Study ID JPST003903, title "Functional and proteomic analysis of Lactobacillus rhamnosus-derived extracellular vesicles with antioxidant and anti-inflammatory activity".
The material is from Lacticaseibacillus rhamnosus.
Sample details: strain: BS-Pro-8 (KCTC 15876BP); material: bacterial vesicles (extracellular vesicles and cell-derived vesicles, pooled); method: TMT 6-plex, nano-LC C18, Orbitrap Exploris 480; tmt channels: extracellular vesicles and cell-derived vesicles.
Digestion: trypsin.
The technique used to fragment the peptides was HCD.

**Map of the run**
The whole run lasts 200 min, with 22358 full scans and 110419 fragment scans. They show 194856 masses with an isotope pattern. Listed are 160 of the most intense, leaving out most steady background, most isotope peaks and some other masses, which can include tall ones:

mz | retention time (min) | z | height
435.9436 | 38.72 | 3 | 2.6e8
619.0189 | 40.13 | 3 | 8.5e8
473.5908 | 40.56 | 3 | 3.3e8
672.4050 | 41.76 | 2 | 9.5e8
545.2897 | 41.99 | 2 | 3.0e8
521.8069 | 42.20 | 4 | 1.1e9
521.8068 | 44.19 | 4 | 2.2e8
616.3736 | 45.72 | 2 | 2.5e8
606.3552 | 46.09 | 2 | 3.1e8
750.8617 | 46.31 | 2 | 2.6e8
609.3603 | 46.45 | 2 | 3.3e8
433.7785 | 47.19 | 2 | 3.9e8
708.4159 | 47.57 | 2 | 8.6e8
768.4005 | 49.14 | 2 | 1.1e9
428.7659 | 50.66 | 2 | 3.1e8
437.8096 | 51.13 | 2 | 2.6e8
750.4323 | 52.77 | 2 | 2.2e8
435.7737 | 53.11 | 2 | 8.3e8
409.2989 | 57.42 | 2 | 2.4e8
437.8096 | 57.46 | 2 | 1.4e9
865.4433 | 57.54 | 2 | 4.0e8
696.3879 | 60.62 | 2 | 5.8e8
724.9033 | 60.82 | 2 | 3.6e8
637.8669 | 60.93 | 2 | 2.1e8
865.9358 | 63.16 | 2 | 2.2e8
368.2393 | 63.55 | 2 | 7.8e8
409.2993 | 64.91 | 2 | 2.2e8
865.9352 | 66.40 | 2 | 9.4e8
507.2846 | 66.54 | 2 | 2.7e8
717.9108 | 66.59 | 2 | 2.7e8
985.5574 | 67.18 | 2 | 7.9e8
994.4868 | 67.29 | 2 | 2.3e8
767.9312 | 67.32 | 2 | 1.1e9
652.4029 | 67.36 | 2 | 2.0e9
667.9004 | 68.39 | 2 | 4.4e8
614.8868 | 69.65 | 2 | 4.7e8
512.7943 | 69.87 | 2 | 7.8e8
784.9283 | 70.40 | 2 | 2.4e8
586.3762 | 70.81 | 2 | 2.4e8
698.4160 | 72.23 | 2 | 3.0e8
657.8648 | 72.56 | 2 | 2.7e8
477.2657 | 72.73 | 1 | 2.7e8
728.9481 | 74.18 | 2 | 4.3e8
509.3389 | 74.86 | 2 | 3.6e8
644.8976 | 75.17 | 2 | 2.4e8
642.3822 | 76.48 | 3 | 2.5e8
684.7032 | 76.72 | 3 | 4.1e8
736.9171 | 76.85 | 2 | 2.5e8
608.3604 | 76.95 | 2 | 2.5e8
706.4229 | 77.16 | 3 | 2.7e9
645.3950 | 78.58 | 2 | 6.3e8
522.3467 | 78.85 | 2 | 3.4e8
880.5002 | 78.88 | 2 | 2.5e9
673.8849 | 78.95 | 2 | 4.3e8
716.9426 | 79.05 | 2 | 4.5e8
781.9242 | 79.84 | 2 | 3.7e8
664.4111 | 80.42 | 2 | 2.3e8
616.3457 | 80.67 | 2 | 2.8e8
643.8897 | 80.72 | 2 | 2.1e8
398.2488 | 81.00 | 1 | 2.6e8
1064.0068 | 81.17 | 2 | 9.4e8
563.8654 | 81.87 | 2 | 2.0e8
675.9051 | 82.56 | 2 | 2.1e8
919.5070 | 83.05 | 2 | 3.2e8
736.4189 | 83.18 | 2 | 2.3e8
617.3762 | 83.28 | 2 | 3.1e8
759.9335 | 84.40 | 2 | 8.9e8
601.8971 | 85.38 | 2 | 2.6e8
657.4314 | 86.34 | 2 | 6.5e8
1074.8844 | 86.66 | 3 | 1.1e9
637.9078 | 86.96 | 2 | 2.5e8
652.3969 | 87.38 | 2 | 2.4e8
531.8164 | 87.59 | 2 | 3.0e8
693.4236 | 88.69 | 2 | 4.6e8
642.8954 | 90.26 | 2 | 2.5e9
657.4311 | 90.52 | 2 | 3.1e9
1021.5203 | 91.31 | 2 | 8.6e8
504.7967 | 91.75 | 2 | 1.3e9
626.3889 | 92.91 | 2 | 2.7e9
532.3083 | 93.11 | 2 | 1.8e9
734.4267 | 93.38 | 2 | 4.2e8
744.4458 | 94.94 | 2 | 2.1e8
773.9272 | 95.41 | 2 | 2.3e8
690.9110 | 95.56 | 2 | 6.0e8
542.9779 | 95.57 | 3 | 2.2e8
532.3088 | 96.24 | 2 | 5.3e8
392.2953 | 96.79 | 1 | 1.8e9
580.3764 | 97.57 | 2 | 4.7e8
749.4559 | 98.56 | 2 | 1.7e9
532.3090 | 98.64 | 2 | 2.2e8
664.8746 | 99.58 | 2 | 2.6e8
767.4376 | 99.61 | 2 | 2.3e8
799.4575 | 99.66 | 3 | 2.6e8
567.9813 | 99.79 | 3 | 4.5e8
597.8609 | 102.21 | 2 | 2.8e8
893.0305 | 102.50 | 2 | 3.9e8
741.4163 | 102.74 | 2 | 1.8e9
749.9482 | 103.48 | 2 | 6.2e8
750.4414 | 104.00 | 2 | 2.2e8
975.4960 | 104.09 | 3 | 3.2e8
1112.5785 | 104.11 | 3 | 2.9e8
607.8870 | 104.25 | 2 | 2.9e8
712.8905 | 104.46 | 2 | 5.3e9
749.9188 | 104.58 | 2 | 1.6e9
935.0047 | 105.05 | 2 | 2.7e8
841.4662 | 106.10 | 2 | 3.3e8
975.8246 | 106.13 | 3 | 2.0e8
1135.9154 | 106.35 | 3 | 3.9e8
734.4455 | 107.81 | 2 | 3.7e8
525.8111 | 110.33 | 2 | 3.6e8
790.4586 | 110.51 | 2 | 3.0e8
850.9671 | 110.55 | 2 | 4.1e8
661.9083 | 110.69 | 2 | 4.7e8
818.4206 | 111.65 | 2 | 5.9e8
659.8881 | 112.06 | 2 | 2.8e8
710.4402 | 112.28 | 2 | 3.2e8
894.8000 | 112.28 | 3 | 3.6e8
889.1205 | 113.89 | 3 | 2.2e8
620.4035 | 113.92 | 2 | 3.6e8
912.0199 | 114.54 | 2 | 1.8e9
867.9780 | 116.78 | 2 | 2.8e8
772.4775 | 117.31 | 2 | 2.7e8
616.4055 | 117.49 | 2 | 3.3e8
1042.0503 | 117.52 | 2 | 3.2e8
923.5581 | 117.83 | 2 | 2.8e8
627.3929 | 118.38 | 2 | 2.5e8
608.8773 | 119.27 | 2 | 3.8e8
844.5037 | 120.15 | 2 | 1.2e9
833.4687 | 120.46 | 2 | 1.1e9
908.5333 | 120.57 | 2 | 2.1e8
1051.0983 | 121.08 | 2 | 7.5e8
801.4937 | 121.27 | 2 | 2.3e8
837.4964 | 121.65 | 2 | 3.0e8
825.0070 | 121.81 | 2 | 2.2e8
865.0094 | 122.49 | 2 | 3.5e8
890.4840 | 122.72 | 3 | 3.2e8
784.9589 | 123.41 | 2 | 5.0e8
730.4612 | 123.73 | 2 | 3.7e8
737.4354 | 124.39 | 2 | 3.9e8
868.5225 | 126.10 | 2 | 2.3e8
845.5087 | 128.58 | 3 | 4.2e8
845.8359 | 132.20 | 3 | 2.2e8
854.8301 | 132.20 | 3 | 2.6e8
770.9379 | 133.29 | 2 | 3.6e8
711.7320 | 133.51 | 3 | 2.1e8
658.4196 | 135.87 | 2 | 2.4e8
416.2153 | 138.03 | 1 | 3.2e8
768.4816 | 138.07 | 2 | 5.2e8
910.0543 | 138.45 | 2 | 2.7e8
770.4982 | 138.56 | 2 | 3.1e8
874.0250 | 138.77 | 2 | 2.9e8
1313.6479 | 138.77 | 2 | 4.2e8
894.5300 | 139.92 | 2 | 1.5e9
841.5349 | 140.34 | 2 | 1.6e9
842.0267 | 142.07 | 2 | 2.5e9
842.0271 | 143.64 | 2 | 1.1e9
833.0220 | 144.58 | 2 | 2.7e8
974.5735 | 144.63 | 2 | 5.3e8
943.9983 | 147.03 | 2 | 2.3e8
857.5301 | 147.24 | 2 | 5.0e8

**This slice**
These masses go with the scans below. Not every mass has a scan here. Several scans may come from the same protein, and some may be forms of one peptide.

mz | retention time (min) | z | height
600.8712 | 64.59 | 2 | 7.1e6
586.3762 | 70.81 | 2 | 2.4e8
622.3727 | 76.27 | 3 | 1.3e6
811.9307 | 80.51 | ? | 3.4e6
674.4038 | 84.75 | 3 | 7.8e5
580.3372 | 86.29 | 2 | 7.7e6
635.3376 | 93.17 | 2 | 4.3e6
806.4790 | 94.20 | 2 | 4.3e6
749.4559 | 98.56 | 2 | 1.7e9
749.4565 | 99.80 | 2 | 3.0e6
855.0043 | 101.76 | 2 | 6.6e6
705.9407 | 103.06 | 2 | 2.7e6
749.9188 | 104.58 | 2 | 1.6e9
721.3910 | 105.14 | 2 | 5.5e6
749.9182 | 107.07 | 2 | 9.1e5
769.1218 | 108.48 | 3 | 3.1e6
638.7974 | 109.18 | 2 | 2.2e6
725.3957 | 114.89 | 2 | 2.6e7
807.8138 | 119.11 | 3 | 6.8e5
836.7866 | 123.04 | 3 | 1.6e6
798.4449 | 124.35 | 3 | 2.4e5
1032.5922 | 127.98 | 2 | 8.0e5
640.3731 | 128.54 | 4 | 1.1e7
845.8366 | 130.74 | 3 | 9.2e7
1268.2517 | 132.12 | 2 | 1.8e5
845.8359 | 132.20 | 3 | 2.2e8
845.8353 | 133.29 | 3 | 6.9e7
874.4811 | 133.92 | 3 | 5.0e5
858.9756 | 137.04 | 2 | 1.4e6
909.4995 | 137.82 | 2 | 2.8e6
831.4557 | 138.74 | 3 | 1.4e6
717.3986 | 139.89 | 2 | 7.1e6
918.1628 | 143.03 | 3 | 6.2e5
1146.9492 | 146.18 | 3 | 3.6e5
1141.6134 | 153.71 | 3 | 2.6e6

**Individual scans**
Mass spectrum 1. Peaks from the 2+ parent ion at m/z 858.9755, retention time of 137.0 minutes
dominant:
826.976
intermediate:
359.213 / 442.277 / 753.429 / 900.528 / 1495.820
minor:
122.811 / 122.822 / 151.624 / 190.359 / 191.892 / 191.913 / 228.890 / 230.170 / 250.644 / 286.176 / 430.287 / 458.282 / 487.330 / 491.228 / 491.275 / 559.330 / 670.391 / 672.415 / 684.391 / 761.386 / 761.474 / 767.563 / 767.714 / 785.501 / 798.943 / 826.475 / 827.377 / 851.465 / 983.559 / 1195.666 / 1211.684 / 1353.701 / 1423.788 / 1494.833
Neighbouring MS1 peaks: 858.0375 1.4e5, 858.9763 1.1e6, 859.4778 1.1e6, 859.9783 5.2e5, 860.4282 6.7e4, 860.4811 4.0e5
Matched peaks: 286.176 y3, 442.277 y4, 670.391 y6, 359.213 b1, 458.282 b2, 559.330 b3, 672.415 b4, 785.501 b5, 900.528 b6, 753.429 y7-CH4SO, 1195.666 y11-CH4SO, 983.559 b7-CH4SO, 430.287 a2, 826.976 parent-CH4SO^2+, 230.170 tag ion
Likeliest peptide: (tmt)-EVTLLDM(ox)IDRPLG
P(correct): 0.99
Protein: FAD-dependent oxidoreductase (E6L36_12780, A0A508YYN2)

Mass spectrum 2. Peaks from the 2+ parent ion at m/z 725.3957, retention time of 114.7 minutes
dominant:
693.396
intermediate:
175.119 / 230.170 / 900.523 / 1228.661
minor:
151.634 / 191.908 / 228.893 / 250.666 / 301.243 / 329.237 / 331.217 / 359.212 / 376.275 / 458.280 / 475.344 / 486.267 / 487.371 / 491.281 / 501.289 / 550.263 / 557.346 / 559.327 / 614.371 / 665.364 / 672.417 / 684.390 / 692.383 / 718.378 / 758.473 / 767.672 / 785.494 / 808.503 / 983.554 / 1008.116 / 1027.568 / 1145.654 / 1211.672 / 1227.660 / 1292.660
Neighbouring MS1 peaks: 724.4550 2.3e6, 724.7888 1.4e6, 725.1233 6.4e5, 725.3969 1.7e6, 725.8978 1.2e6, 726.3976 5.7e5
Relative to scan 1, this peptide measures about 267.16 Da lighter. Recurring here: scan 1's b1, b2, b3, b4, b5 and b6. Shifted by that mass: scan 1's y4 to 175.119 (y1 here).
Matched peaks: 175.119 y1, 550.263 y4, 359.212 b1, 458.280 b2, 559.327 b3, 672.417 b4, 785.494 b5, 900.523 b6, 486.267 y4-CH4SO, 983.554 b7-CH4SO, 1211.672 b9-CH4SO, 331.217 a1, 693.396 parent-CH4SO^2+, 230.170 tag ion
Likeliest peptide: (tmt)-EVTLLDM(ox)IDR
P(correct): 0.99
Protein: FAD-dependent oxidoreductase (E6L36_12780, A0A508YYN2)

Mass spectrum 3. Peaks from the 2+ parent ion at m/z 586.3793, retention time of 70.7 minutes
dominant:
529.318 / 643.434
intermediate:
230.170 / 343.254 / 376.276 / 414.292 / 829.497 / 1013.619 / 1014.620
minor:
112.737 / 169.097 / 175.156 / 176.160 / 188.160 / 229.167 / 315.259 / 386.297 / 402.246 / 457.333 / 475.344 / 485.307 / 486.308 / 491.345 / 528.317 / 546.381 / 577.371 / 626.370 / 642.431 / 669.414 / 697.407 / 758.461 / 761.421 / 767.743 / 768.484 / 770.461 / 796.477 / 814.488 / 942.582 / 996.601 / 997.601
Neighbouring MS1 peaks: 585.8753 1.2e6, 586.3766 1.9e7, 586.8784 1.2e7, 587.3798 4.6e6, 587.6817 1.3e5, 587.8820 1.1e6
Matched peaks: 376.276 y1, 475.344 y2, 546.381 y3, 643.434 y4, 758.461 y5, 829.497 y6, 343.254 b1, 414.292 b2, 529.318 b3, 626.370 b4, 697.407 b5, 796.477 b6, 457.333 y2-H2O, 315.259 a1, 386.297 a2, 669.414 a5, 768.484 a6, 577.371 parent-H2O^2+, 169.097 internal PA, 230.170 tag ion
Likeliest peptide: (tmt)-LADPAVK(tmt)
P(correct): 0.99
Protein: FAD-dependent oxidoreductase (E6L36_12780, A0A508YYN2)

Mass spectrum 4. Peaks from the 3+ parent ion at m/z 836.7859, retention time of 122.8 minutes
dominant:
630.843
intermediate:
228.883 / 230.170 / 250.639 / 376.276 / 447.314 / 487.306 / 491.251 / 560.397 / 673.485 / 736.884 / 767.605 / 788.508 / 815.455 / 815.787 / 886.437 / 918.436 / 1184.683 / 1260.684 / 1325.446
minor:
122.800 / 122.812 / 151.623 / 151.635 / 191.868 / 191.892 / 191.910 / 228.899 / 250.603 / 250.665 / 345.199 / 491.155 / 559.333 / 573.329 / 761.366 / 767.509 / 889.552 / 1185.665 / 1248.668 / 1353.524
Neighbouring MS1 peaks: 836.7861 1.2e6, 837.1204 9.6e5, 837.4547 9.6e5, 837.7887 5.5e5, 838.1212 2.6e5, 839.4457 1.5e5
Matched peaks: 376.276 y1, 447.314 y2, 560.397 y3, 673.485 y4, 788.508 y5, 889.552 y6, 1248.668 y9, 345.199 b1, 573.329 b8^2+, 1260.684 b9, 630.843 b9^2+, 736.884 b11^2+, 918.436 b14^2+, 815.455 parent-CH4SO^3+, 230.170 tag ion, 815.787 parent-CH4SO^3+ 13C
Likeliest peptide: (tmt)-DRPLGTYLDPDM(ox)TDILAK(tmt)
P(correct): 0.99
Protein: FAD-dependent oxidoreductase (E6L36_12780, A0A508YYN2)

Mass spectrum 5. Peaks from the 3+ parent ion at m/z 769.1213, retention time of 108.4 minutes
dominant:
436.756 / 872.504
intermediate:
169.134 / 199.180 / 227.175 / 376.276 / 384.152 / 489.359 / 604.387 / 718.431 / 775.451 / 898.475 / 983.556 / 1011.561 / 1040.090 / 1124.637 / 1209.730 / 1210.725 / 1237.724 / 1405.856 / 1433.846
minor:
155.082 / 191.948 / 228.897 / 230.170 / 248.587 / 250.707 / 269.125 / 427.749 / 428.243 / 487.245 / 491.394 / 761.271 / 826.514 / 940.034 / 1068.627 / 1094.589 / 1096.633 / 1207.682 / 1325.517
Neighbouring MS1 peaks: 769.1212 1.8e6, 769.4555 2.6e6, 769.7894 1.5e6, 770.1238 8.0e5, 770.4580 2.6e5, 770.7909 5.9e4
Matched peaks: 376.276 y1, 489.359 y2, 604.387 y3, 718.431 y4, 775.451 y5, 872.504 y6, 436.756 y6^2+, 1068.627 y8, 940.034 y16^2+, 983.556 y17^2+, 1040.090 y18^2+, 1096.633 y19^2+, 227.175 b2, 826.514 b8, 1124.637 b11, 1237.724 b12, 1433.846 b14, 427.749 y6-H2O^2+, 428.243 y6-NH3^2+, 199.180 a2, 1209.730 a12, 1405.856 a14, 155.082 internal PG, 269.125 internal PGN, 384.152 internal PGND, 230.170 tag ion, 1210.725 a12 13C
Likeliest peptide: LILSSGVRPNSLPVPGNDLK(tmt)
P(correct): 0.99
Protein: FAD-dependent oxidoreductase (E6L36_12780, A0A508YYN2)

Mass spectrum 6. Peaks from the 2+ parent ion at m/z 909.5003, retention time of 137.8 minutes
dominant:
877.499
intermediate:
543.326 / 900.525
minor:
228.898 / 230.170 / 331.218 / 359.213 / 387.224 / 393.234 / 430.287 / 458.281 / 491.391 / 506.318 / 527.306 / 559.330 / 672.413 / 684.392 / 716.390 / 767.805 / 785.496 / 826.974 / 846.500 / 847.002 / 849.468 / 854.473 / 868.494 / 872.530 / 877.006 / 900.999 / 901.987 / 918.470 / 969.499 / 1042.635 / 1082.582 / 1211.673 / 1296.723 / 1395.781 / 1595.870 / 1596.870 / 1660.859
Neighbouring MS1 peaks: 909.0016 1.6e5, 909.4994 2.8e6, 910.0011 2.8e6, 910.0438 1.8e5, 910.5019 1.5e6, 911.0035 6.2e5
Relative to scan 1, the neutral mass is about 101.05 Da heavier. The peaks in common include scan 1's b1, b2, b3, b4, b5 and b6. Moved by the same mass: that scan's y3 to 387.224 (y4 here), y4 to 543.326 (y5 here).
Matched peaks: 387.224 y4, 543.326 y5, 918.470 y8, 359.213 b1, 458.281 b2, 559.330 b3, 672.413 b4, 785.496 b5, 900.525 b6, 716.390 b10^2+, 854.473 y8-CH4SO, 969.499 y9-CH4SO, 1082.582 y10-CH4SO, 1296.723 y12-CH4SO, 1395.781 y13-CH4SO, 1211.673 b9-CH4SO, 331.218 a1, 430.287 a2, 872.530 a6, 877.499 parent-CH4SO^2+, 230.170 tag ion
Likeliest peptide: (tmt)-EVTLLDM(ox)IDRPLGT
P(correct): 0.99
Protein: FAD-dependent oxidoreductase (E6L36_12780, A0A508YYN2)

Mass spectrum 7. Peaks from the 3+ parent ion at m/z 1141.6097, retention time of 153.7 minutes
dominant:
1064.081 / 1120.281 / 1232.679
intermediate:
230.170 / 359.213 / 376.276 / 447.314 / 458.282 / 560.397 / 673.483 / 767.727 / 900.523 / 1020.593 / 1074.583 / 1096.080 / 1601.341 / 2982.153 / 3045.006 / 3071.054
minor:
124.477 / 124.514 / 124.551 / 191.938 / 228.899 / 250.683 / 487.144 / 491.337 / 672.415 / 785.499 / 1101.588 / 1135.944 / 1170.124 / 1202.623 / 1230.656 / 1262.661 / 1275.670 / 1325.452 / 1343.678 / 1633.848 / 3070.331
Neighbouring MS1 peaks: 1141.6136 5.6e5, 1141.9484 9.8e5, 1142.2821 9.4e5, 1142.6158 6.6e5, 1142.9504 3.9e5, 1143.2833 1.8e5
Against scan 4, this peptide measures about 914.47 Da heavier. The peaks in common include scan 4's y1, y2, y3 and y4.
Matched peaks: 376.276 y1, 447.314 y2, 560.397 y3, 673.483 y4, 1020.593 y7, 1232.679 y9, 1074.583 y17^2+, 359.213 b1, 458.282 b2, 672.415 b4, 785.499 b5, 900.523 b6, 1275.670 b9, 1096.080 b17^2+, 1120.281 parent-CH4SO^3+, 1135.944 parent-NH3^3+, 230.170 tag ion
Likeliest peptide: (tmt)-EVTLLDM(ox)IDRPLGTYLDPDMTDILAK(tmt)
P(correct): 0.90
Protein: FAD-dependent oxidoreductase (E6L36_12780, A0A508YYN2)

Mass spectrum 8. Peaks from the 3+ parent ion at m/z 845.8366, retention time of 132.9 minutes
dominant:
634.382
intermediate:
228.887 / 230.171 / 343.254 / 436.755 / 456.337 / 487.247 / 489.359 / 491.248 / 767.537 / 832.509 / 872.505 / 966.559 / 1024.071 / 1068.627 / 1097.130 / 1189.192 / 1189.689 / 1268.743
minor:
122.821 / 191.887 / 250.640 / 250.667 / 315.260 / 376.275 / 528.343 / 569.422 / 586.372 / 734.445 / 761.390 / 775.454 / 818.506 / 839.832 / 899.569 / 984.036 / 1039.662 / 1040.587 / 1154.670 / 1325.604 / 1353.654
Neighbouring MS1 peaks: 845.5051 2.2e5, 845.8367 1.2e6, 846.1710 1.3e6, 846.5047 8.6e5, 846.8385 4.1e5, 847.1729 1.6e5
Against scan 5, this peptide measures about 230.15 Da heavier. Recurring here: scan 5's y1, y2, y5, y6, y6^2+ and y8.
Matched peaks: 376.275 y1, 489.359 y2, 775.454 y5, 872.505 y6, 436.755 y6^2+, 1068.627 y8, 1268.743 y10, 984.036 y17^2+, 1040.587 y18^2+, 1097.130 y19^2+, 343.254 b1, 456.337 b2, 569.422 b3, 899.569 b7, 528.343 b8^2+, 634.382 b10^2+, 734.445 b12^2+, 832.509 b14^2+, 966.559 b17^2+, 1024.071 b18^2+, 586.372 y3-H2O, 315.260 a1, 839.832 parent-H2O^3+, 230.171 tag ion
Likeliest peptide: (tmt)-LILSSGVRPN(deam)SLPVPGNDLK(tmt)
P(correct): 0.99
Protein: FAD-dependent oxidoreductase (E6L36_12780, A0A508YYN2)

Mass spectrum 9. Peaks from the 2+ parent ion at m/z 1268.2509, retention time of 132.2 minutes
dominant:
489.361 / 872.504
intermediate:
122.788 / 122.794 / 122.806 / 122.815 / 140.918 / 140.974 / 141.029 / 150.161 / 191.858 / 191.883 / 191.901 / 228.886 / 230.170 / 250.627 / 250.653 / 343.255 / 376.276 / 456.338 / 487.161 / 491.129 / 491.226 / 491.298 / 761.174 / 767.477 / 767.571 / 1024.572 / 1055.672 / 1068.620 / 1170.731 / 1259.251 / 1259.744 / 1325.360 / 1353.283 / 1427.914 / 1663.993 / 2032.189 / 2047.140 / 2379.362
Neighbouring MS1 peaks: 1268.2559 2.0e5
The same neutral mass as scan 8, at another charge. Recurring here: scan 8's b1, b2, y1, y2, y6 and y8.
Matched peaks: 376.276 y1, 489.361 y2, 872.504 y6, 1068.620 y8, 343.255 b1, 456.338 b2, 1055.672 b8, 1663.993 b14, 2047.140 b18, 1259.251 parent-H2O^2+, 1259.744 parent-NH3^2+, 230.170 tag ion
Likeliest peptide: (tmt)-LILSSGVRPN(deam)SLPVPGNDLK(tmt)
P(correct): 0.65
Protein: FAD-dependent oxidoreductase (E6L36_12780, A0A508YYN2), if the peptide is right

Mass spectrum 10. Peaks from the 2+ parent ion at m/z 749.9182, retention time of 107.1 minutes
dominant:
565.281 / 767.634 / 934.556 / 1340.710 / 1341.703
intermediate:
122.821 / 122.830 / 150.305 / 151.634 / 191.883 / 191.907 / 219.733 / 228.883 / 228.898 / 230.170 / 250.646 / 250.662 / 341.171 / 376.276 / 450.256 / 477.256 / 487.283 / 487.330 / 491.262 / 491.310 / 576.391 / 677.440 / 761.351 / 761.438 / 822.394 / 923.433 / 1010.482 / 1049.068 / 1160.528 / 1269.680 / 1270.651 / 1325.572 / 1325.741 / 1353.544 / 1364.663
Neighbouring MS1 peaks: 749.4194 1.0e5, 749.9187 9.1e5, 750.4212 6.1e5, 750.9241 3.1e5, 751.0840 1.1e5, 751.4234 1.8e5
Matched peaks: 376.276 y1, 576.391 y3, 677.440 y4, 934.556 y6, 450.256 b2, 565.281 b3, 822.394 b5, 1010.482 b7, 230.170 tag ion
Likeliest peptide: (tmt)-GYDWATSIK(tmt)
P(correct): 0.99
Protein: FAD-dependent oxidoreductase (E6L36_12780, A0A508YYN2)

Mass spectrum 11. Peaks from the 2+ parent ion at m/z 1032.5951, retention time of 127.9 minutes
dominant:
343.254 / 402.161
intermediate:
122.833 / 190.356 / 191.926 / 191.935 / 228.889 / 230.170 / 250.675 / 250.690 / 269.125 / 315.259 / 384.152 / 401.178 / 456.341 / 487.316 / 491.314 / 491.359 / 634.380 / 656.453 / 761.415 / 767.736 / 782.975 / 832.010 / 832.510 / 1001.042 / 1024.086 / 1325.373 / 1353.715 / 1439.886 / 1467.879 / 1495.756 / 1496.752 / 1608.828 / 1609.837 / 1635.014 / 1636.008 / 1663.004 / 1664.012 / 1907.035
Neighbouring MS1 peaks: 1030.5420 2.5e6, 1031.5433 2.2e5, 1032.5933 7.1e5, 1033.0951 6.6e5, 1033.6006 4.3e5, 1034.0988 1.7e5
Matched peaks: 402.161 y4, 1495.756 y15, 1608.828 y16, 343.254 b1, 456.341 b2, 656.453 b4, 1663.004 b14, 832.010 b14^2+, 384.152 y4-H2O, 315.259 a1, 1635.014 a14, 1024.086 parent-NH3^2+, 269.125 internal PGN, 230.170 tag ion, 832.510 b14^2+ 13C, 1496.752 y15 13C, 1609.837 y16 13C, 1636.008 a14 13C, 1664.012 b14 13C
Likeliest peptide: (tmt)-LILSSGVRPNSLPVPGND
P(correct): 0.50
Protein: FAD-dependent oxidoreductase (E6L36_12780, A0A508YYN2), if the peptide is right

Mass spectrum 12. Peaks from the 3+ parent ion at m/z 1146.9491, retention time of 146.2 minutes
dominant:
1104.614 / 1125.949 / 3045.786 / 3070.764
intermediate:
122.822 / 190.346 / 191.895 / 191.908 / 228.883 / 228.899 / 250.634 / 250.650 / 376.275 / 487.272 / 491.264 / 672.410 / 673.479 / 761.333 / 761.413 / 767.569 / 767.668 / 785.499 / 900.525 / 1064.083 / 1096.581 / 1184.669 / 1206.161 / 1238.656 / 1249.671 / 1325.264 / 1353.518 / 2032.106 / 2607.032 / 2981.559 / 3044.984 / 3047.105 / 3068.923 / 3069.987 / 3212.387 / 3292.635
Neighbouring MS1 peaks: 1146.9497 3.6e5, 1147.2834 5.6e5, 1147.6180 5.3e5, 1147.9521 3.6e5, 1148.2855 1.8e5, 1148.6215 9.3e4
Compared with scan 7, the neutral mass is about 16.02 Da heavier. Recurring here: that scan's b4, b5, b6, y1 and y4.
Matched peaks: 376.275 y1, 673.479 y4, 2981.559 y24, 672.410 b4, 785.499 b5, 900.525 b6, 1184.669 y9-CH4SO
Likeliest peptide: (tmt)-EVTLLDM(ox)IDRPLGTYLDPDM(ox)TDILAK(tmt)
P(correct): 0.60
Protein: FAD-dependent oxidoreductase (E6L36_12780, A0A508YYN2), if the peptide is right

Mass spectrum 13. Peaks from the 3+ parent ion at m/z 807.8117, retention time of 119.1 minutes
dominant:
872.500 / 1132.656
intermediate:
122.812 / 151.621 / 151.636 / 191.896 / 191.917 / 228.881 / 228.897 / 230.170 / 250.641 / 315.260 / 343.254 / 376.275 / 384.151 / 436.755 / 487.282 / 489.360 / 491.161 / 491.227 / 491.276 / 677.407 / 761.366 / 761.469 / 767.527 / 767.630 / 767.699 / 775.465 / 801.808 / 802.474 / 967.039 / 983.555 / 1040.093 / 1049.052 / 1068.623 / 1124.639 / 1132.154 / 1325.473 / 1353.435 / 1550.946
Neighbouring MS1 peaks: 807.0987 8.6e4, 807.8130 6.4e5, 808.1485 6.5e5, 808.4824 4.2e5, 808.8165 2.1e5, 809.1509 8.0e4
Against scan 5, this peptide measures about 116.07 Da heavier. Recurring here: scan 5's y1, y2, y6, y6^2+, y8, y17^2+ and y18^2+. Shifted by that mass: that scan's b2 to 343.254 (b1 here).
Matched peaks: 376.275 y1, 489.360 y2, 872.500 y6, 436.755 y6^2+, 1068.623 y8, 983.555 y17^2+, 1040.093 y18^2+, 343.254 b1, 677.407 b11^2+, 967.039 b17^2+, 315.260 a1, 801.808 parent-H2O^3+, 384.151 internal PGND, 230.170 tag ion
Likeliest peptide: (tmt)-ILSSGVRPNSLPVPGNDLK(tmt)
P(correct): 0.90
Protein: FAD-dependent oxidoreductase (E6L36_12780, A0A508YYN2)

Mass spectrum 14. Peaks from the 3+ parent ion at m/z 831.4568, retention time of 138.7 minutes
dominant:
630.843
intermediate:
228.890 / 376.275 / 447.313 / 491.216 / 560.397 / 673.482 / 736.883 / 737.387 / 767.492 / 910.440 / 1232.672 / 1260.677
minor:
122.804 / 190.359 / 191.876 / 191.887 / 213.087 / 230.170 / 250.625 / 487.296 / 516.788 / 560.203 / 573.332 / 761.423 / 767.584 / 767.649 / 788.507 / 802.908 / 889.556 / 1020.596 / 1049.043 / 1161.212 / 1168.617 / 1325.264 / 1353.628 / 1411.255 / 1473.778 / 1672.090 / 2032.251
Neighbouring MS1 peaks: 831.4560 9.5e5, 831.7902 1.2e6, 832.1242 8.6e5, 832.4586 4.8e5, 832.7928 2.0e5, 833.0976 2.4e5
Compared with scan 4, this peptide measures about 15.99 Da lighter. The peaks in common include that scan's b9^2+, b11^2+, y1, y2, y3, y4, y5 and y6. Shifted by that mass, divided by the ion's charge: scan 4's b14^2+ to 910.440, y9 to 1232.672.
Matched peaks: 376.275 y1, 447.313 y2, 560.397 y3, 673.482 y4, 788.507 y5, 889.556 y6, 1020.596 y7, 1232.672 y9, 516.788 b7^2+, 573.332 b8^2+, 1260.677 b9, 630.843 b9^2+, 736.883 b11^2+, 910.440 b14^2+, 213.087 internal DP, 560.203 internal PDMTD, 230.170 tag ion, 737.387 b11^2+ 13C
Likeliest peptide: (tmt)-DRPLGTYLDPDMTDILAK(tmt)
P(correct): 0.99
Protein: FAD-dependent oxidoreductase (E6L36_12780, A0A508YYN2)

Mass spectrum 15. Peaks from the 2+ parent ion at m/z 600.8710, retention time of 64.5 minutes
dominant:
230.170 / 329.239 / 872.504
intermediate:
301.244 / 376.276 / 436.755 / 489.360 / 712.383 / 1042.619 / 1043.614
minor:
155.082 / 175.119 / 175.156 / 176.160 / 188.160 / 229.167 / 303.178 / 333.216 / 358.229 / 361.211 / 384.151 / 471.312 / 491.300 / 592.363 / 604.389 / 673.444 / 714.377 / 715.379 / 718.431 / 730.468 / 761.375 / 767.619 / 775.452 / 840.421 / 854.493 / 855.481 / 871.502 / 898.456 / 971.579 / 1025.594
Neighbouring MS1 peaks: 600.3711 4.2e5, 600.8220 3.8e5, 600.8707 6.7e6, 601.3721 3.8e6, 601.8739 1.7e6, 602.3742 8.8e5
Compared with scan 5, the neutral mass is about 1104.61 Da lighter. Recurring here: that scan's y1, y2, y3, y4, y5, y6 and y6^2+. Shifted by that mass: scan 5's b14 to 329.239 (b1 here).
Matched peaks: 376.276 y1, 489.360 y2, 604.389 y3, 718.431 y4, 775.452 y5, 872.504 y6, 436.755 y6^2+, 329.239 b1, 712.383 b5, 854.493 y6-H2O, 855.481 y6-NH3, 301.244 a1, 592.363 parent-NH3^2+, 155.082 internal PG, 384.151 internal PGND, 230.170 tag ion
Likeliest peptide: (tmt)-VPGNDLK(tmt)
P(correct): 0.99
Protein: FAD-dependent oxidoreductase (E6L36_12780, A0A508YYN2)

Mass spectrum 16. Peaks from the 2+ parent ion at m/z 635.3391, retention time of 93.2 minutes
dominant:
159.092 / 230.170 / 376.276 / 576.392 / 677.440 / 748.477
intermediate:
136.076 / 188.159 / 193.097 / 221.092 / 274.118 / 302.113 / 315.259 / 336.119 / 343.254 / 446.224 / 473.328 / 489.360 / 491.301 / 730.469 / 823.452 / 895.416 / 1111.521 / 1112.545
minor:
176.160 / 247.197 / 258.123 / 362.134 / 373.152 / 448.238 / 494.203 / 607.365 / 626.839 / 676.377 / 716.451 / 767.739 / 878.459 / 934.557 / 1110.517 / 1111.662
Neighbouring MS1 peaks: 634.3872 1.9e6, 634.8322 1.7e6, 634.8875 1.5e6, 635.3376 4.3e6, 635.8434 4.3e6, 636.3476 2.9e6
Against scan 10, the neutral mass is about 229.16 Da lighter. The peaks in common include scan 10's y1, y3, y4 and y6. Shifted by that mass: that scan's b2 to 221.092, b3 to 336.119.
Matched peaks: 376.276 y1, 489.360 y2, 576.392 y3, 677.440 y4, 748.477 y5, 934.557 y6, 221.092 b2, 336.119 b3, 730.469 y5-H2O, 193.097 a2, 258.123 internal WA, 274.118 internal DW-CO, 302.113 internal DW, 373.152 internal DWA, 136.076 Y immonium, 159.092 W immonium, 230.170 tag ion
Likeliest peptide: GYDWATSIK(tmt)
P(correct): 0.99
Protein: FAD-dependent oxidoreductase (E6L36_12780, A0A508YYN2)

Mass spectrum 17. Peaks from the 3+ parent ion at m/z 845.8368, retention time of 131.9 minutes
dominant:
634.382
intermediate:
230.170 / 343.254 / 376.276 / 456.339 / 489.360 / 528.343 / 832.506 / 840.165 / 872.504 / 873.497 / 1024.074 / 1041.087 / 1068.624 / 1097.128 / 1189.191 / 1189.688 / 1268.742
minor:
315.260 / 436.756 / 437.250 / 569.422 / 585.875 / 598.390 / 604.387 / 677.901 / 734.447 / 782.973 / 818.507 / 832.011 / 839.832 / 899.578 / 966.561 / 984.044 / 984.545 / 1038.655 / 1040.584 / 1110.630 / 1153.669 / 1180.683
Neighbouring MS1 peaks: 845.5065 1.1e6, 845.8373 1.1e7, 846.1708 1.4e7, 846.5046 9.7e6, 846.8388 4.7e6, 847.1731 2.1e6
The same precursor as scan 8. The peaks in common include that scan's y2, y6, y6^2+, y8, y10, y17^2+, y18^2+ and y19^2+.
Matched peaks: 376.276 y1, 489.360 y2, 604.387 y3, 872.504 y6, 436.756 y6^2+, 1068.624 y8, 1268.742 y10, 984.044 y17^2+, 1040.584 y18^2+, 1097.128 y19^2+, 343.254 b1, 456.339 b2, 569.422 b3, 899.578 b7, 528.343 b8^2+, 634.382 b10^2+, 677.901 b11^2+, 734.447 b12^2+, 782.973 b13^2+, 832.506 b14^2+, 966.561 b17^2+, 1024.074 b18^2+, 1038.655 b8-NH3, 315.260 a1, 839.832 parent-H2O^3+, 840.165 parent-NH3^3+, 230.170 tag ion, 984.545 y17^2+ 13C, 1041.087 y18^2+ 13C
Likeliest peptide: (tmt)-LILSSGVRPN(deam)SLPVPGNDLK(tmt)
P(correct): 0.99
Protein: FAD-dependent oxidoreductase (E6L36_12780, A0A508YYN2)

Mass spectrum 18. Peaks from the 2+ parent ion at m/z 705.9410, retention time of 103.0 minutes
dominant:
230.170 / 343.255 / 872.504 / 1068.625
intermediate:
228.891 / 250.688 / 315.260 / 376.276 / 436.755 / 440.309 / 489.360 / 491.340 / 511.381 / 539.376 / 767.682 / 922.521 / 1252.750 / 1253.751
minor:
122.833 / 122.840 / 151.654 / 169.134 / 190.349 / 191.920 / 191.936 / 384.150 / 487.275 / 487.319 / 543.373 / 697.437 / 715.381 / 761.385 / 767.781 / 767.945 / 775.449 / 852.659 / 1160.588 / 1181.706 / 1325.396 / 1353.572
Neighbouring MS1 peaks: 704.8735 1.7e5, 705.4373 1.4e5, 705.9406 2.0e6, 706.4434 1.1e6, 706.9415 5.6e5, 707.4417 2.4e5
Compared with scan 15, this peptide measures about 210.14 Da heavier. Recurring here: that scan's y1, y2, y5, y6 and y6^2+. Moved by the same mass: that scan's b1 to 539.376 (b3 here), b5 to 922.521 (b7 here).
Matched peaks: 376.276 y1, 489.360 y2, 775.449 y5, 872.504 y6, 436.755 y6^2+, 1068.625 y8, 343.255 b1, 440.309 b2, 539.376 b3, 922.521 b7, 315.260 a1, 511.381 a3, 384.150 internal PGND, 230.170 tag ion
Likeliest peptide: (tmt)-LPVPGNDLK(tmt)
P(correct): 0.99
Protein: FAD-dependent oxidoreductase (E6L36_12780, A0A508YYN2)

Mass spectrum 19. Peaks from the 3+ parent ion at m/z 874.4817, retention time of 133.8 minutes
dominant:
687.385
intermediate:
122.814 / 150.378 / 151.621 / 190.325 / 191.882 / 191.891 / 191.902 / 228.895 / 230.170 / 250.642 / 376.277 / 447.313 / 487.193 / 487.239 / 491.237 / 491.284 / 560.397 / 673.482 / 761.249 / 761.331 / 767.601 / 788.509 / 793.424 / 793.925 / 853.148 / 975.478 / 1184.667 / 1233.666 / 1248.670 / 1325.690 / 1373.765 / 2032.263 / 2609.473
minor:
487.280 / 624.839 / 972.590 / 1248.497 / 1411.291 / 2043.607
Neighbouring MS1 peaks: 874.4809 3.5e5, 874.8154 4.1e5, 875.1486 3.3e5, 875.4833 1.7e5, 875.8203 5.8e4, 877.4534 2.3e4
Relative to scan 4, this peptide measures about 113.09 Da heavier. Recurring here: that scan's y1, y2, y3, y4, y5 and y9. Shifted by that mass, divided by the ion's charge: that scan's b9 to 1373.765 (b10 here), b9^2+ to 687.385 (b10^2+ here), b11^2+ to 793.424 (b12^2+ here).
Matched peaks: 376.277 y1, 447.313 y2, 560.397 y3, 673.482 y4, 788.509 y5, 1248.670 y9, 624.839 y9^2+, 1373.765 b10, 687.385 b10^2+, 793.424 b12^2+, 972.590 y7-CH4SO, 1184.667 y9-CH4SO, 853.148 parent-CH4SO^3+, 230.170 tag ion, 793.925 b12^2+ 13C
Likeliest peptide: (tmt)-IDRPLGTYLDPDM(ox)TDILAK(tmt)
P(correct): 0.90
Protein: FAD-dependent oxidoreductase (E6L36_12780, A0A508YYN2)

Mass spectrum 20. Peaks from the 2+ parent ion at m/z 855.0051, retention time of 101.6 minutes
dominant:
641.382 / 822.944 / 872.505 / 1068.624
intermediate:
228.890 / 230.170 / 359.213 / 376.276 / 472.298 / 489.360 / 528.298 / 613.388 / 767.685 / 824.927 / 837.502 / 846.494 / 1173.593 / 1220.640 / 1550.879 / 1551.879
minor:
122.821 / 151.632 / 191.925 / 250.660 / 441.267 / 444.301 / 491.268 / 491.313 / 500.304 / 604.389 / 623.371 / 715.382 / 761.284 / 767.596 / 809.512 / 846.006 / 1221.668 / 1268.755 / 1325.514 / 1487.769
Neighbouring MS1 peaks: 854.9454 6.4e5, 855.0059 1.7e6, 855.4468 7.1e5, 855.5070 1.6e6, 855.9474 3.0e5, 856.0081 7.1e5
Compared with scan 18, the neutral mass is about 298.13 Da heavier. Shared peaks include scan 18's y1, y2, y6 and y8. Shifted by that mass: scan 18's b1 to 641.382 (b4 here), b3 to 837.502 (b6 here), b7 to 1220.640 (b10 here).
Matched peaks: 376.276 y1, 489.360 y2, 604.389 y3, 872.505 y6, 1068.624 y8, 441.267 b2, 528.298 b3, 641.382 b4, 837.502 b6, 1220.640 b10, 623.371 b4-H2O, 500.304 a3, 613.388 a4, 809.512 a6, 846.006 parent-H2O^2+, 846.494 parent-NH3^2+, 230.170 tag ion
Likeliest peptide: (tmt)-PNSLPVPGNDLK(tmt)
P(correct): 0.99
Protein: FAD-dependent oxidoreductase (E6L36_12780, A0A508YYN2)

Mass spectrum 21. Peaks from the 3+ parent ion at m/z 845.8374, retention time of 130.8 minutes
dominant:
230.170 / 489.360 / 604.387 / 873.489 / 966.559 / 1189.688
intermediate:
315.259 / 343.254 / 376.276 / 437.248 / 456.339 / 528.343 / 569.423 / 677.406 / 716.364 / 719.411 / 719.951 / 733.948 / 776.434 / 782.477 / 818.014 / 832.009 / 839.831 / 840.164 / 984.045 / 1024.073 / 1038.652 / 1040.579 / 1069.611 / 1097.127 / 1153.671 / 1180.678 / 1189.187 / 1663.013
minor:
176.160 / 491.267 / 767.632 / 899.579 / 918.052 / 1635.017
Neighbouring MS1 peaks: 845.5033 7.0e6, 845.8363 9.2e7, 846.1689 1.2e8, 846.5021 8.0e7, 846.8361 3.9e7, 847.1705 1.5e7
Same precursor as scan 17. A modification may sit on another residue here, which would move the fragments between the two sites. Recurring here: that scan's b17^2+, b18^2+, y1, y2, y3, y17^2+, y18^2+ and y19^2+.
Matched peaks: 376.276 y1, 489.360 y2, 604.387 y3, 719.411 y4, 776.434 y5, 873.489 y6, 437.248 y6^2+, 1069.611 y8, 984.045 y17^2+, 1040.579 y18^2+, 1097.127 y19^2+, 343.254 b1, 456.339 b2, 569.423 b3, 899.579 b7, 528.343 b8^2+, 677.406 b11^2+, 733.948 b12^2+, 782.477 b13^2+, 1663.013 b14, 832.009 b14^2+, 966.559 b17^2+, 1024.073 b18^2+, 1038.652 b8-NH3, 315.259 a1, 1635.017 a14, 839.831 parent-H2O^3+, 840.164 parent-NH3^3+, 230.170 tag ion
Likeliest peptide: (tmt)-LILSSGVRPNSLPVPGN(deam)DLK(tmt)
P(correct): 0.99
Protein: FAD-dependent oxidoreductase (E6L36_12780, A0A508YYN2)

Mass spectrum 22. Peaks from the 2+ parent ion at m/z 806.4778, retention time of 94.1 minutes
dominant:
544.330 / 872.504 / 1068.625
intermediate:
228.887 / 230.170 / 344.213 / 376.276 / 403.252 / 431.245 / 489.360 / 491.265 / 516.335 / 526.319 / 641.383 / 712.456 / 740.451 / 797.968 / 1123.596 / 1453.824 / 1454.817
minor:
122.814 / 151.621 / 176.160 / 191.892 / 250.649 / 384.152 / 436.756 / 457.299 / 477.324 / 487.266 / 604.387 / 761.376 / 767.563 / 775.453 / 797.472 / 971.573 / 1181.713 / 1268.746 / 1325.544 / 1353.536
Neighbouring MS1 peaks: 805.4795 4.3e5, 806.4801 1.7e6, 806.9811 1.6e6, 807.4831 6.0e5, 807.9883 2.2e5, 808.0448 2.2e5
Compared with scan 20, this peptide measures about 97.05 Da lighter. Recurring here: that scan's y1, y2, y3, y6 and y8. Moved by the same mass: that scan's b2 to 344.213 (b1 here), b3 to 431.245 (b2 here), b4 to 544.330 (b3 here), b6 to 740.451 (b5 here), b10 to 1123.596 (b9 here).
Matched peaks: 376.276 y1, 489.360 y2, 604.387 y3, 775.453 y5, 872.504 y6, 436.756 y6^2+, 971.573 y7, 1068.625 y8, 1181.713 y9, 1268.746 y10, 344.213 b1, 431.245 b2, 544.330 b3, 641.383 b4, 740.451 b5, 1123.596 b9, 526.319 b3-H2O, 403.252 a2, 516.335 a3, 712.456 a5, 797.472 parent-H2O^2+, 797.968 parent-NH3^2+, 384.152 internal PGND, 230.170 tag ion
Likeliest peptide: (tmt)-NSLPVPGNDLK(tmt)
P(correct): 0.99
Protein: FAD-dependent oxidoreductase (E6L36_12780, A0A508YYN2)

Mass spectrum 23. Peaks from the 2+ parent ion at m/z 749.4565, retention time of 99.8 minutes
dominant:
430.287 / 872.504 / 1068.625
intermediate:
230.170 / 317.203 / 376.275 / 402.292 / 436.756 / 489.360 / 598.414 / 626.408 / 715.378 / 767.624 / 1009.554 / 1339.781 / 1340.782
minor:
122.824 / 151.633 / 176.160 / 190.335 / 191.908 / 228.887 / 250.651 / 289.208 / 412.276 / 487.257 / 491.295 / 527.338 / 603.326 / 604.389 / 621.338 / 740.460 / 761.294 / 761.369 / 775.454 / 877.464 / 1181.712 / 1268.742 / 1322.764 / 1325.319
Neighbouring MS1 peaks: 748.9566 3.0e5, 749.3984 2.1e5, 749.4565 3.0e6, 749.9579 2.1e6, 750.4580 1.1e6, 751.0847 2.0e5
Compared with scan 18, the neutral mass is about 87.03 Da heavier. The peaks in common include scan 18's y1, y2, y5, y6, y6^2+ and y8. Moved by the same mass: that scan's b1 to 430.287 (b2 here), b2 to 527.338 (b3 here), b3 to 626.408 (b4 here), b7 to 1009.554 (b8 here).
Matched peaks: 376.275 y1, 489.360 y2, 604.389 y3, 775.454 y5, 872.504 y6, 436.756 y6^2+, 1068.625 y8, 1181.712 y9, 317.203 b1, 430.287 b2, 527.338 b3, 626.408 b4, 1009.554 b8, 412.276 b2-H2O, 289.208 a1, 402.292 a2, 598.414 a4, 230.170 tag ion
Likeliest peptide: (tmt)-SLPVPGNDLK(tmt)
P(correct): 0.99
Protein: FAD-dependent oxidoreductase (E6L36_12780, A0A508YYN2)

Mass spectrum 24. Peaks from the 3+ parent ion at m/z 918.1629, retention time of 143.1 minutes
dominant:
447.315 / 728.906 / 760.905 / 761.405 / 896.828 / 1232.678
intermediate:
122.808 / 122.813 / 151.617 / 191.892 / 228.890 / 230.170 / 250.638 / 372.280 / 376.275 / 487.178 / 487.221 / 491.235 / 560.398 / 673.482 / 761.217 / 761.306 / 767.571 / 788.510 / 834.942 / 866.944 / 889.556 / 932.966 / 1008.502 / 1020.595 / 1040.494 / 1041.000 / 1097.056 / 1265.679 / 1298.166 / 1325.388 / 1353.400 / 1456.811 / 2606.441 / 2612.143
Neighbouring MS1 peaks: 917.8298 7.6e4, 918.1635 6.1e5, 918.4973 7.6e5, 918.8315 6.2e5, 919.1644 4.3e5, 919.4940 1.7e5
Against scan 19, the neutral mass is about 131.04 Da heavier. Recurring here: that scan's y1, y2, y3, y4 and y5.
Matched peaks: 376.275 y1, 447.315 y2, 560.398 y3, 673.482 y4, 788.510 y5, 889.556 y6, 1020.595 y7, 1232.678 y9, 760.905 b11^2+, 866.944 b13^2+, 1040.494 b16^2+, 1456.811 b11-CH4SO, 896.828 parent-CH4SO^3+, 230.170 tag ion, 761.405 b11^2+ 13C, 1041.000 b16^2+ 13C
Likeliest peptide: (tmt)-M(ox)IDRPLGTYLDPDMTDILAK(tmt)
P(correct): 0.90
Protein: FAD-dependent oxidoreductase (E6L36_12780, A0A508YYN2)

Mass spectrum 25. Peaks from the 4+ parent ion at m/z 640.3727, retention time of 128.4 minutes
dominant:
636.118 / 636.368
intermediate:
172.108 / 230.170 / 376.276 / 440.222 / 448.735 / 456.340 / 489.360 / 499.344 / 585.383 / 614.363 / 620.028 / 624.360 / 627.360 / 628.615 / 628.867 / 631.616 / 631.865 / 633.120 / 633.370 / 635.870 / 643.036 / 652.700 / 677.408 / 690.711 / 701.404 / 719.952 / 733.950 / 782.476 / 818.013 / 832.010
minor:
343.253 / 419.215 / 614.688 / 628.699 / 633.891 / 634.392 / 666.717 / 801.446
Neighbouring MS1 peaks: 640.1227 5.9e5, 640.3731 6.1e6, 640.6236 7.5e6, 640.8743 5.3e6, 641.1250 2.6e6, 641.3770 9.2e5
Matched peaks: 376.276 y1, 489.360 y2, 448.735 y6^2+, 343.253 b1, 456.340 b2, 633.891 b10^2+, 677.408 b11^2+, 733.950 b12^2+, 782.476 b13^2+, 832.010 b14^2+, 440.222 y6-NH3^2+, 635.870 parent-H2O^4+, 636.118 parent-NH3^4+, 230.170 tag ion, 634.392 b10^2+ 13C, 636.368 parent-NH3^4+ 13C
Likeliest peptide: (tmt)-LILSSGVRPNSLPVPGNDLK(tmt) and an aluminium ion in place of three protons (+23.958 Da), position not fixed by the fragments
P(correct): 0.40
Protein: FAD-dependent oxidoreductase (E6L36_12780, A0A508YYN2), if the peptide is right

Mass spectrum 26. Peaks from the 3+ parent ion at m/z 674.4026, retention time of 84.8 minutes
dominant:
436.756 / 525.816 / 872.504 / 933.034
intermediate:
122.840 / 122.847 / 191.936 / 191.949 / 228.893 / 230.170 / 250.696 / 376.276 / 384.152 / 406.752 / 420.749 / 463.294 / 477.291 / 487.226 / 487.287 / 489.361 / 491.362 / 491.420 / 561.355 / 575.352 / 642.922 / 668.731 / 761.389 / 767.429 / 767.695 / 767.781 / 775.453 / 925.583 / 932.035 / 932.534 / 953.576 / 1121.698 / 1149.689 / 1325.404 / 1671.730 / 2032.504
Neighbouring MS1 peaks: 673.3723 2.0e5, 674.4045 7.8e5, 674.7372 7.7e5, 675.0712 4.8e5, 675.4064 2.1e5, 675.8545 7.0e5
Compared with scan 5, this peptide measures about 284.16 Da lighter. Recurring here: scan 5's y1, y2, y5, y6 and y6^2+. Shifted by that mass: that scan's b12 to 953.576 (b7 here), b14 to 1149.689 (b9 here).
Matched peaks: 376.276 y1, 489.361 y2, 775.453 y5, 872.504 y6, 436.756 y6^2+, 420.749 b6^2+, 953.576 b7, 477.291 b7^2+, 525.816 b8^2+, 1149.689 b9, 575.352 b9^2+, 925.583 a7, 1121.698 a9, 668.731 parent-NH3^3+, 384.152 internal PGND, 230.170 tag ion
Likeliest peptide: (tmt)-GVRPNSLPVPGNDLK(tmt)
P(correct): 0.99
Protein: FAD-dependent oxidoreductase (E6L36_12780, A0A508YYN2)

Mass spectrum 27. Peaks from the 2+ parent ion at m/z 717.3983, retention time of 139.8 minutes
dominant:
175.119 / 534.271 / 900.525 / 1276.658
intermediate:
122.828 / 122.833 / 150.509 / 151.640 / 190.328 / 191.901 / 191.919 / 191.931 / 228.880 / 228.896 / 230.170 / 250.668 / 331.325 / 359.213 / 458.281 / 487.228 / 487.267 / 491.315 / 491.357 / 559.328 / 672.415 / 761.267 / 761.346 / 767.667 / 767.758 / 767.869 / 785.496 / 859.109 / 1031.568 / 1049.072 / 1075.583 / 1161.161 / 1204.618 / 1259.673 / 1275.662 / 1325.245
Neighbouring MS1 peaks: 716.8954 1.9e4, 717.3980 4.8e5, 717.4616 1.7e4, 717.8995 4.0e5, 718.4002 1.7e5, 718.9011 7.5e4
Against scan 2, this peptide measures about 15.99 Da lighter. The peaks in common include that scan's b1, b2, b3, b4, b5, b6 and y1. Moved by the same mass: that scan's y4 to 534.271.
Matched peaks: 175.119 y1, 534.271 y4, 1075.583 y9, 359.213 b1, 458.281 b2, 559.328 b3, 672.415 b4, 785.496 b5, 900.525 b6, 1031.568 b7, 1259.673 b9, 230.170 tag ion
Likeliest peptide: (tmt)-EVTLLDMIDR
P(correct): 0.99
Protein: FAD-dependent oxidoreductase (E6L36_12780, A0A508YYN2)

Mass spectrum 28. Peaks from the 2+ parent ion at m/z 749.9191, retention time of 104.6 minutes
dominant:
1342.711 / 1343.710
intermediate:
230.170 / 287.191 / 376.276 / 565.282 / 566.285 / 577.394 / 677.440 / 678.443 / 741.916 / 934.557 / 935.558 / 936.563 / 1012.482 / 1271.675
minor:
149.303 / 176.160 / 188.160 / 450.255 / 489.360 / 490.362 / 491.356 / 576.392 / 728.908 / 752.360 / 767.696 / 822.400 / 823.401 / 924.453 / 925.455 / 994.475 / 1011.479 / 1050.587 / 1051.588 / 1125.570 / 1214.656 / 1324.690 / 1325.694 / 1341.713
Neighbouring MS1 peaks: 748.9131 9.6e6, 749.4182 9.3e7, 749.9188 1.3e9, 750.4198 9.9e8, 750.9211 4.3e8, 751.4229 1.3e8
The same precursor as scan 10, but 2 min earlier. Shared peaks include that scan's b2, b3, b5, y1, y3, y4 and y6.
Matched peaks: 376.276 y1, 489.360 y2, 576.392 y3, 677.440 y4, 934.557 y6, 287.191 b1, 450.255 b2, 565.282 b3, 822.400 b5, 230.170 tag ion
Likeliest peptide: (tmt)-GYDWATSIK(tmt)
P(correct): 0.99
Protein: FAD-dependent oxidoreductase (E6L36_12780, A0A508YYN2)

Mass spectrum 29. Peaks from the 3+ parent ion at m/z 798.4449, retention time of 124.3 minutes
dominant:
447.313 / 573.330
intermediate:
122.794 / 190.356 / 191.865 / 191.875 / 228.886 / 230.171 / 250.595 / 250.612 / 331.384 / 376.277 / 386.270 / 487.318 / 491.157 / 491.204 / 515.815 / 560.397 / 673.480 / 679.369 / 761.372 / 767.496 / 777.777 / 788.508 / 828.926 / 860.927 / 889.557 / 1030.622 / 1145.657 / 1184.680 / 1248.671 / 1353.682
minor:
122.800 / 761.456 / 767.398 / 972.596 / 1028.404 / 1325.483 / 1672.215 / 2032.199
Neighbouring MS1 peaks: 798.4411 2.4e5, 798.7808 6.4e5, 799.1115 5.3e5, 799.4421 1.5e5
Relative to scan 4, the neutral mass is about 115.02 Da lighter. Shared peaks include scan 4's y1, y2, y3, y4, y5, y6 and y9. Shifted by that mass, divided by the ion's charge: scan 4's b8^2+ to 515.815 (b7^2+ here), b9 to 1145.657 (b8 here), b9^2+ to 573.330 (b8^2+ here), b11^2+ to 679.369 (b10^2+ here), b14^2+ to 860.927 (b13^2+ here).
Matched peaks: 376.277 y1, 447.313 y2, 560.397 y3, 673.480 y4, 788.508 y5, 889.557 y6, 1248.671 y9, 386.270 b1, 1030.622 b7, 515.815 b7^2+, 1145.657 b8, 573.330 b8^2+, 679.369 b10^2+, 860.927 b13^2+, 972.596 y7-CH4SO, 1184.680 y9-CH4SO, 230.171 tag ion
Likeliest peptide: (tmt)-RPLGTYLDPDM(ox)TDILAK(tmt)
P(correct): 0.99
Protein: FAD-dependent oxidoreductase (E6L36_12780, A0A508YYN2)

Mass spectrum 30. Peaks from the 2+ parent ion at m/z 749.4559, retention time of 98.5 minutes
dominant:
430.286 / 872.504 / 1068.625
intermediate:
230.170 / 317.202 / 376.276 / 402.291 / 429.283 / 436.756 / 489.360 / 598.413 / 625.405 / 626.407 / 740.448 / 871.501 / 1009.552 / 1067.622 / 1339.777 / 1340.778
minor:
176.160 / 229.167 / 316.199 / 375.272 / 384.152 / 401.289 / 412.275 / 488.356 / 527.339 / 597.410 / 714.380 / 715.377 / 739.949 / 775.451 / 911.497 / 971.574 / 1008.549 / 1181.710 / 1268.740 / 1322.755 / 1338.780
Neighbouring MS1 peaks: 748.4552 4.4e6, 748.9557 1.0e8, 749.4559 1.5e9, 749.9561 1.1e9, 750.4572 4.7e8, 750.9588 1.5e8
The same precursor as scan 23. Recurring here: that scan's b8, y1, y2, y5, y6, y6^2+, y8 and y9.
Matched peaks: 376.276 y1, 489.360 y2, 775.451 y5, 872.504 y6, 436.756 y6^2+, 971.574 y7, 1068.625 y8, 1181.710 y9, 317.202 b1, 430.286 b2, 527.339 b3, 626.407 b4, 1009.552 b8, 412.275 b2-H2O, 402.291 a2, 598.413 a4, 740.448 parent-H2O^2+, 384.152 internal PGND, 230.170 tag ion
Likeliest peptide: (tmt)-SLPVPGNDLK(tmt)
P(correct): 0.99
Protein: FAD-dependent oxidoreductase (E6L36_12780, A0A508YYN2)

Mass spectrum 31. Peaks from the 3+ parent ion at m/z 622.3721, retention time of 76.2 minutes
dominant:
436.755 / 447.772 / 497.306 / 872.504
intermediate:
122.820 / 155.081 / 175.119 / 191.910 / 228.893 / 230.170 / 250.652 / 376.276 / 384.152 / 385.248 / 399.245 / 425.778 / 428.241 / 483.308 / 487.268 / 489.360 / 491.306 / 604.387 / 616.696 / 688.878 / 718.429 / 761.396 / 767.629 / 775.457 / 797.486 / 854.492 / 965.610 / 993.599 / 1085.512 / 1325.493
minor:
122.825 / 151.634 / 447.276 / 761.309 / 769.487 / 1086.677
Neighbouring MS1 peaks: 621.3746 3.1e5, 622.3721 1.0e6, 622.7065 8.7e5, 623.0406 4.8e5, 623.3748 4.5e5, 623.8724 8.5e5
Relative to scan 26, this peptide measures about 156.09 Da lighter. Recurring here: scan 26's y1, y2, y5, y6 and y6^2+. Shifted by that mass, divided by the ion's charge: that scan's b7 to 797.486 (b5 here), b7^2+ to 399.245 (b5^2+ here), b8^2+ to 447.772 (b6^2+ here), b9 to 993.599 (b7 here), b9^2+ to 497.306 (b7^2+ here).
Matched peaks: 376.276 y1, 489.360 y2, 604.387 y3, 718.429 y4, 775.457 y5, 872.504 y6, 436.755 y6^2+, 797.486 b5, 399.245 b5^2+, 447.772 b6^2+, 993.599 b7, 497.306 b7^2+, 688.878 b11^2+, 854.492 y6-H2O, 428.241 y6-NH3^2+, 769.487 a5, 965.610 a7, 616.696 parent-NH3^3+, 155.081 internal PG, 384.152 internal PGND, 230.170 tag ion
Likeliest peptide: (tmt)-RPNSLPVPGNDLK(tmt)
P(correct): 0.99
Protein: FAD-dependent oxidoreductase (E6L36_12780, A0A508YYN2)

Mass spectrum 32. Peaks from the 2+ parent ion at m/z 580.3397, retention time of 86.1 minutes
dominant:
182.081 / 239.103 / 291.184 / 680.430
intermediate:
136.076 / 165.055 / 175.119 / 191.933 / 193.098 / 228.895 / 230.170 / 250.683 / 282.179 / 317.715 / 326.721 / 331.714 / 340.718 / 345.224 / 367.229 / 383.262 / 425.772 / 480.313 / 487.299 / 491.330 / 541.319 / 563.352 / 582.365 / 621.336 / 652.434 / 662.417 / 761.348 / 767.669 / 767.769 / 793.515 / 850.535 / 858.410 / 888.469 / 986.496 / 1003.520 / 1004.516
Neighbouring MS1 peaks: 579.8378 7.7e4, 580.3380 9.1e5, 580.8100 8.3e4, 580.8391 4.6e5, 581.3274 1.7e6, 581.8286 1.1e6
Matched peaks: 182.081 y1, 239.103 y2, 367.229 b1, 480.313 b2, 680.430 b4, 340.718 b4^2+, 793.515 b5, 850.535 b6, 425.772 b6^2+, 563.352 b3-H2O, 662.417 b4-H2O, 331.714 b4-H2O^2+, 652.434 a4, 136.076 Y immonium, 230.170 tag ion
Likeliest peptide: (tmt)-HITVIGAGY
P(correct): 0.99
Protein: FAD-dependent oxidoreductase (E6L36_12780, A0A508YYN2)

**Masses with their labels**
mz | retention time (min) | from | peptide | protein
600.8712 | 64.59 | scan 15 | (tmt)-VPGNDLK(tmt) | FAD-dependent oxidoreductase (A0A508YYN2)
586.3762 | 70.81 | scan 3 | (tmt)-LADPAVK(tmt) | FAD-dependent oxidoreductase (A0A508YYN2)
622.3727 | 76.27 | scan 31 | (tmt)-RPNSLPVPGNDLK(tmt) | FAD-dependent oxidoreductase (A0A508YYN2)
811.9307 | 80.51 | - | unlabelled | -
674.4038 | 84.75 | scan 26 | (tmt)-GVRPNSLPVPGNDLK(tmt) | FAD-dependent oxidoreductase (A0A508YYN2)
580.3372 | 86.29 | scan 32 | (tmt)-HITVIGAGY | FAD-dependent oxidoreductase (A0A508YYN2)
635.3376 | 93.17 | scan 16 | GYDWATSIK(tmt) | FAD-dependent oxidoreductase (A0A508YYN2)
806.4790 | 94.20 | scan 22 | (tmt)-NSLPVPGNDLK(tmt) | FAD-dependent oxidoreductase (A0A508YYN2)
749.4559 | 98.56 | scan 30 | (tmt)-SLPVPGNDLK(tmt) | FAD-dependent oxidoreductase (A0A508YYN2)
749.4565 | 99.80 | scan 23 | (tmt)-SLPVPGNDLK(tmt) | FAD-dependent oxidoreductase (A0A508YYN2)
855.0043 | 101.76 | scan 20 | (tmt)-PNSLPVPGNDLK(tmt) | FAD-dependent oxidoreductase (A0A508YYN2)
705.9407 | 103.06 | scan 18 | (tmt)-LPVPGNDLK(tmt) | FAD-dependent oxidoreductase (A0A508YYN2)
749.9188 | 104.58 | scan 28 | (tmt)-GYDWATSIK(tmt) | FAD-dependent oxidoreductase (A0A508YYN2)
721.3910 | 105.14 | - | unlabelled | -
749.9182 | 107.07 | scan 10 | (tmt)-GYDWATSIK(tmt) | FAD-dependent oxidoreductase (A0A508YYN2)
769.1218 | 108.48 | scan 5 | LILSSGVRPNSLPVPGNDLK(tmt) | FAD-dependent oxidoreductase (A0A508YYN2)
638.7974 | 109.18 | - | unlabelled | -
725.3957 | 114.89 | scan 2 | (tmt)-EVTLLDM(ox)IDR | FAD-dependent oxidoreductase (A0A508YYN2)
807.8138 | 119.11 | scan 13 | (tmt)-ILSSGVRPNSLPVPGNDLK(tmt) | FAD-dependent oxidoreductase (A0A508YYN2)
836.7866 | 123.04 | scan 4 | (tmt)-DRPLGTYLDPDM(ox)TDILAK(tmt) | FAD-dependent oxidoreductase (A0A508YYN2)
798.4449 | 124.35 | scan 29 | (tmt)-RPLGTYLDPDM(ox)TDILAK(tmt) | FAD-dependent oxidoreductase (A0A508YYN2)
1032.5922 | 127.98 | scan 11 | (tmt)-LILSSGVRPNSLPVPGND (uncertain) | FAD-dependent oxidoreductase (A0A508YYN2), if the peptide is right
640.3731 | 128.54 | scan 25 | (tmt)-LILSSGVRPNSLPVPGNDLK(tmt) + an aluminium ion in place of three protons (+23.958 Da) (site open) (only a guess) | FAD-dependent oxidoreductase (A0A508YYN2), if the peptide is right
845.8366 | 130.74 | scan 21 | (tmt)-LILSSGVRPNSLPVPGN(deam)DLK(tmt) | FAD-dependent oxidoreductase (A0A508YYN2)
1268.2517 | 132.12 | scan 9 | (tmt)-LILSSGVRPN(deam)SLPVPGNDLK(tmt) (uncertain) | FAD-dependent oxidoreductase (A0A508YYN2), if the peptide is right
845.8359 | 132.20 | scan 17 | (tmt)-LILSSGVRPN(deam)SLPVPGNDLK(tmt) | FAD-dependent oxidoreductase (A0A508YYN2)
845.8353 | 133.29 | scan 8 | (tmt)-LILSSGVRPN(deam)SLPVPGNDLK(tmt) | FAD-dependent oxidoreductase (A0A508YYN2)
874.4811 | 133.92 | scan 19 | (tmt)-IDRPLGTYLDPDM(ox)TDILAK(tmt) | FAD-dependent oxidoreductase (A0A508YYN2)
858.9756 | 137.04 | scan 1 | (tmt)-EVTLLDM(ox)IDRPLG | FAD-dependent oxidoreductase (A0A508YYN2)
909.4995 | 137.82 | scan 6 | (tmt)-EVTLLDM(ox)IDRPLGT | FAD-dependent oxidoreductase (A0A508YYN2)
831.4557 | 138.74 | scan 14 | (tmt)-DRPLGTYLDPDMTDILAK(tmt) | FAD-dependent oxidoreductase (A0A508YYN2)
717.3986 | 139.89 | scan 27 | (tmt)-EVTLLDMIDR | FAD-dependent oxidoreductase (A0A508YYN2)
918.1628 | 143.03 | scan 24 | (tmt)-M(ox)IDRPLGTYLDPDMTDILAK(tmt) | FAD-dependent oxidoreductase (A0A508YYN2)
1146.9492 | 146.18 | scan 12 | (tmt)-EVTLLDM(ox)IDRPLGTYLDPDM(ox)TDILAK(tmt) (uncertain) | FAD-dependent oxidoreductase (A0A508YYN2), if the peptide is right
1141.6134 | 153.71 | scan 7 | (tmt)-EVTLLDM(ox)IDRPLGTYLDPDMTDILAK(tmt) | FAD-dependent oxidoreductase (A0A508YYN2)

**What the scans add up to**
- Scans 1, 2, 3, 4, 5, 6, 7, 8, 10, 13, 14, 15, 16, 17, 18, 19, 20, 21, 22, 23, 24, 26, 27, 28, 29, 30, 31 and 32: 20 peptides of FAD-dependent oxidoreductase (E6L36_12780, A0A508YYN2). These scans cover residues 110-129, 136-144, 147-162 and 177-202 of its 456 residues. Scans 9, 11, 12 and 25 may belong here too.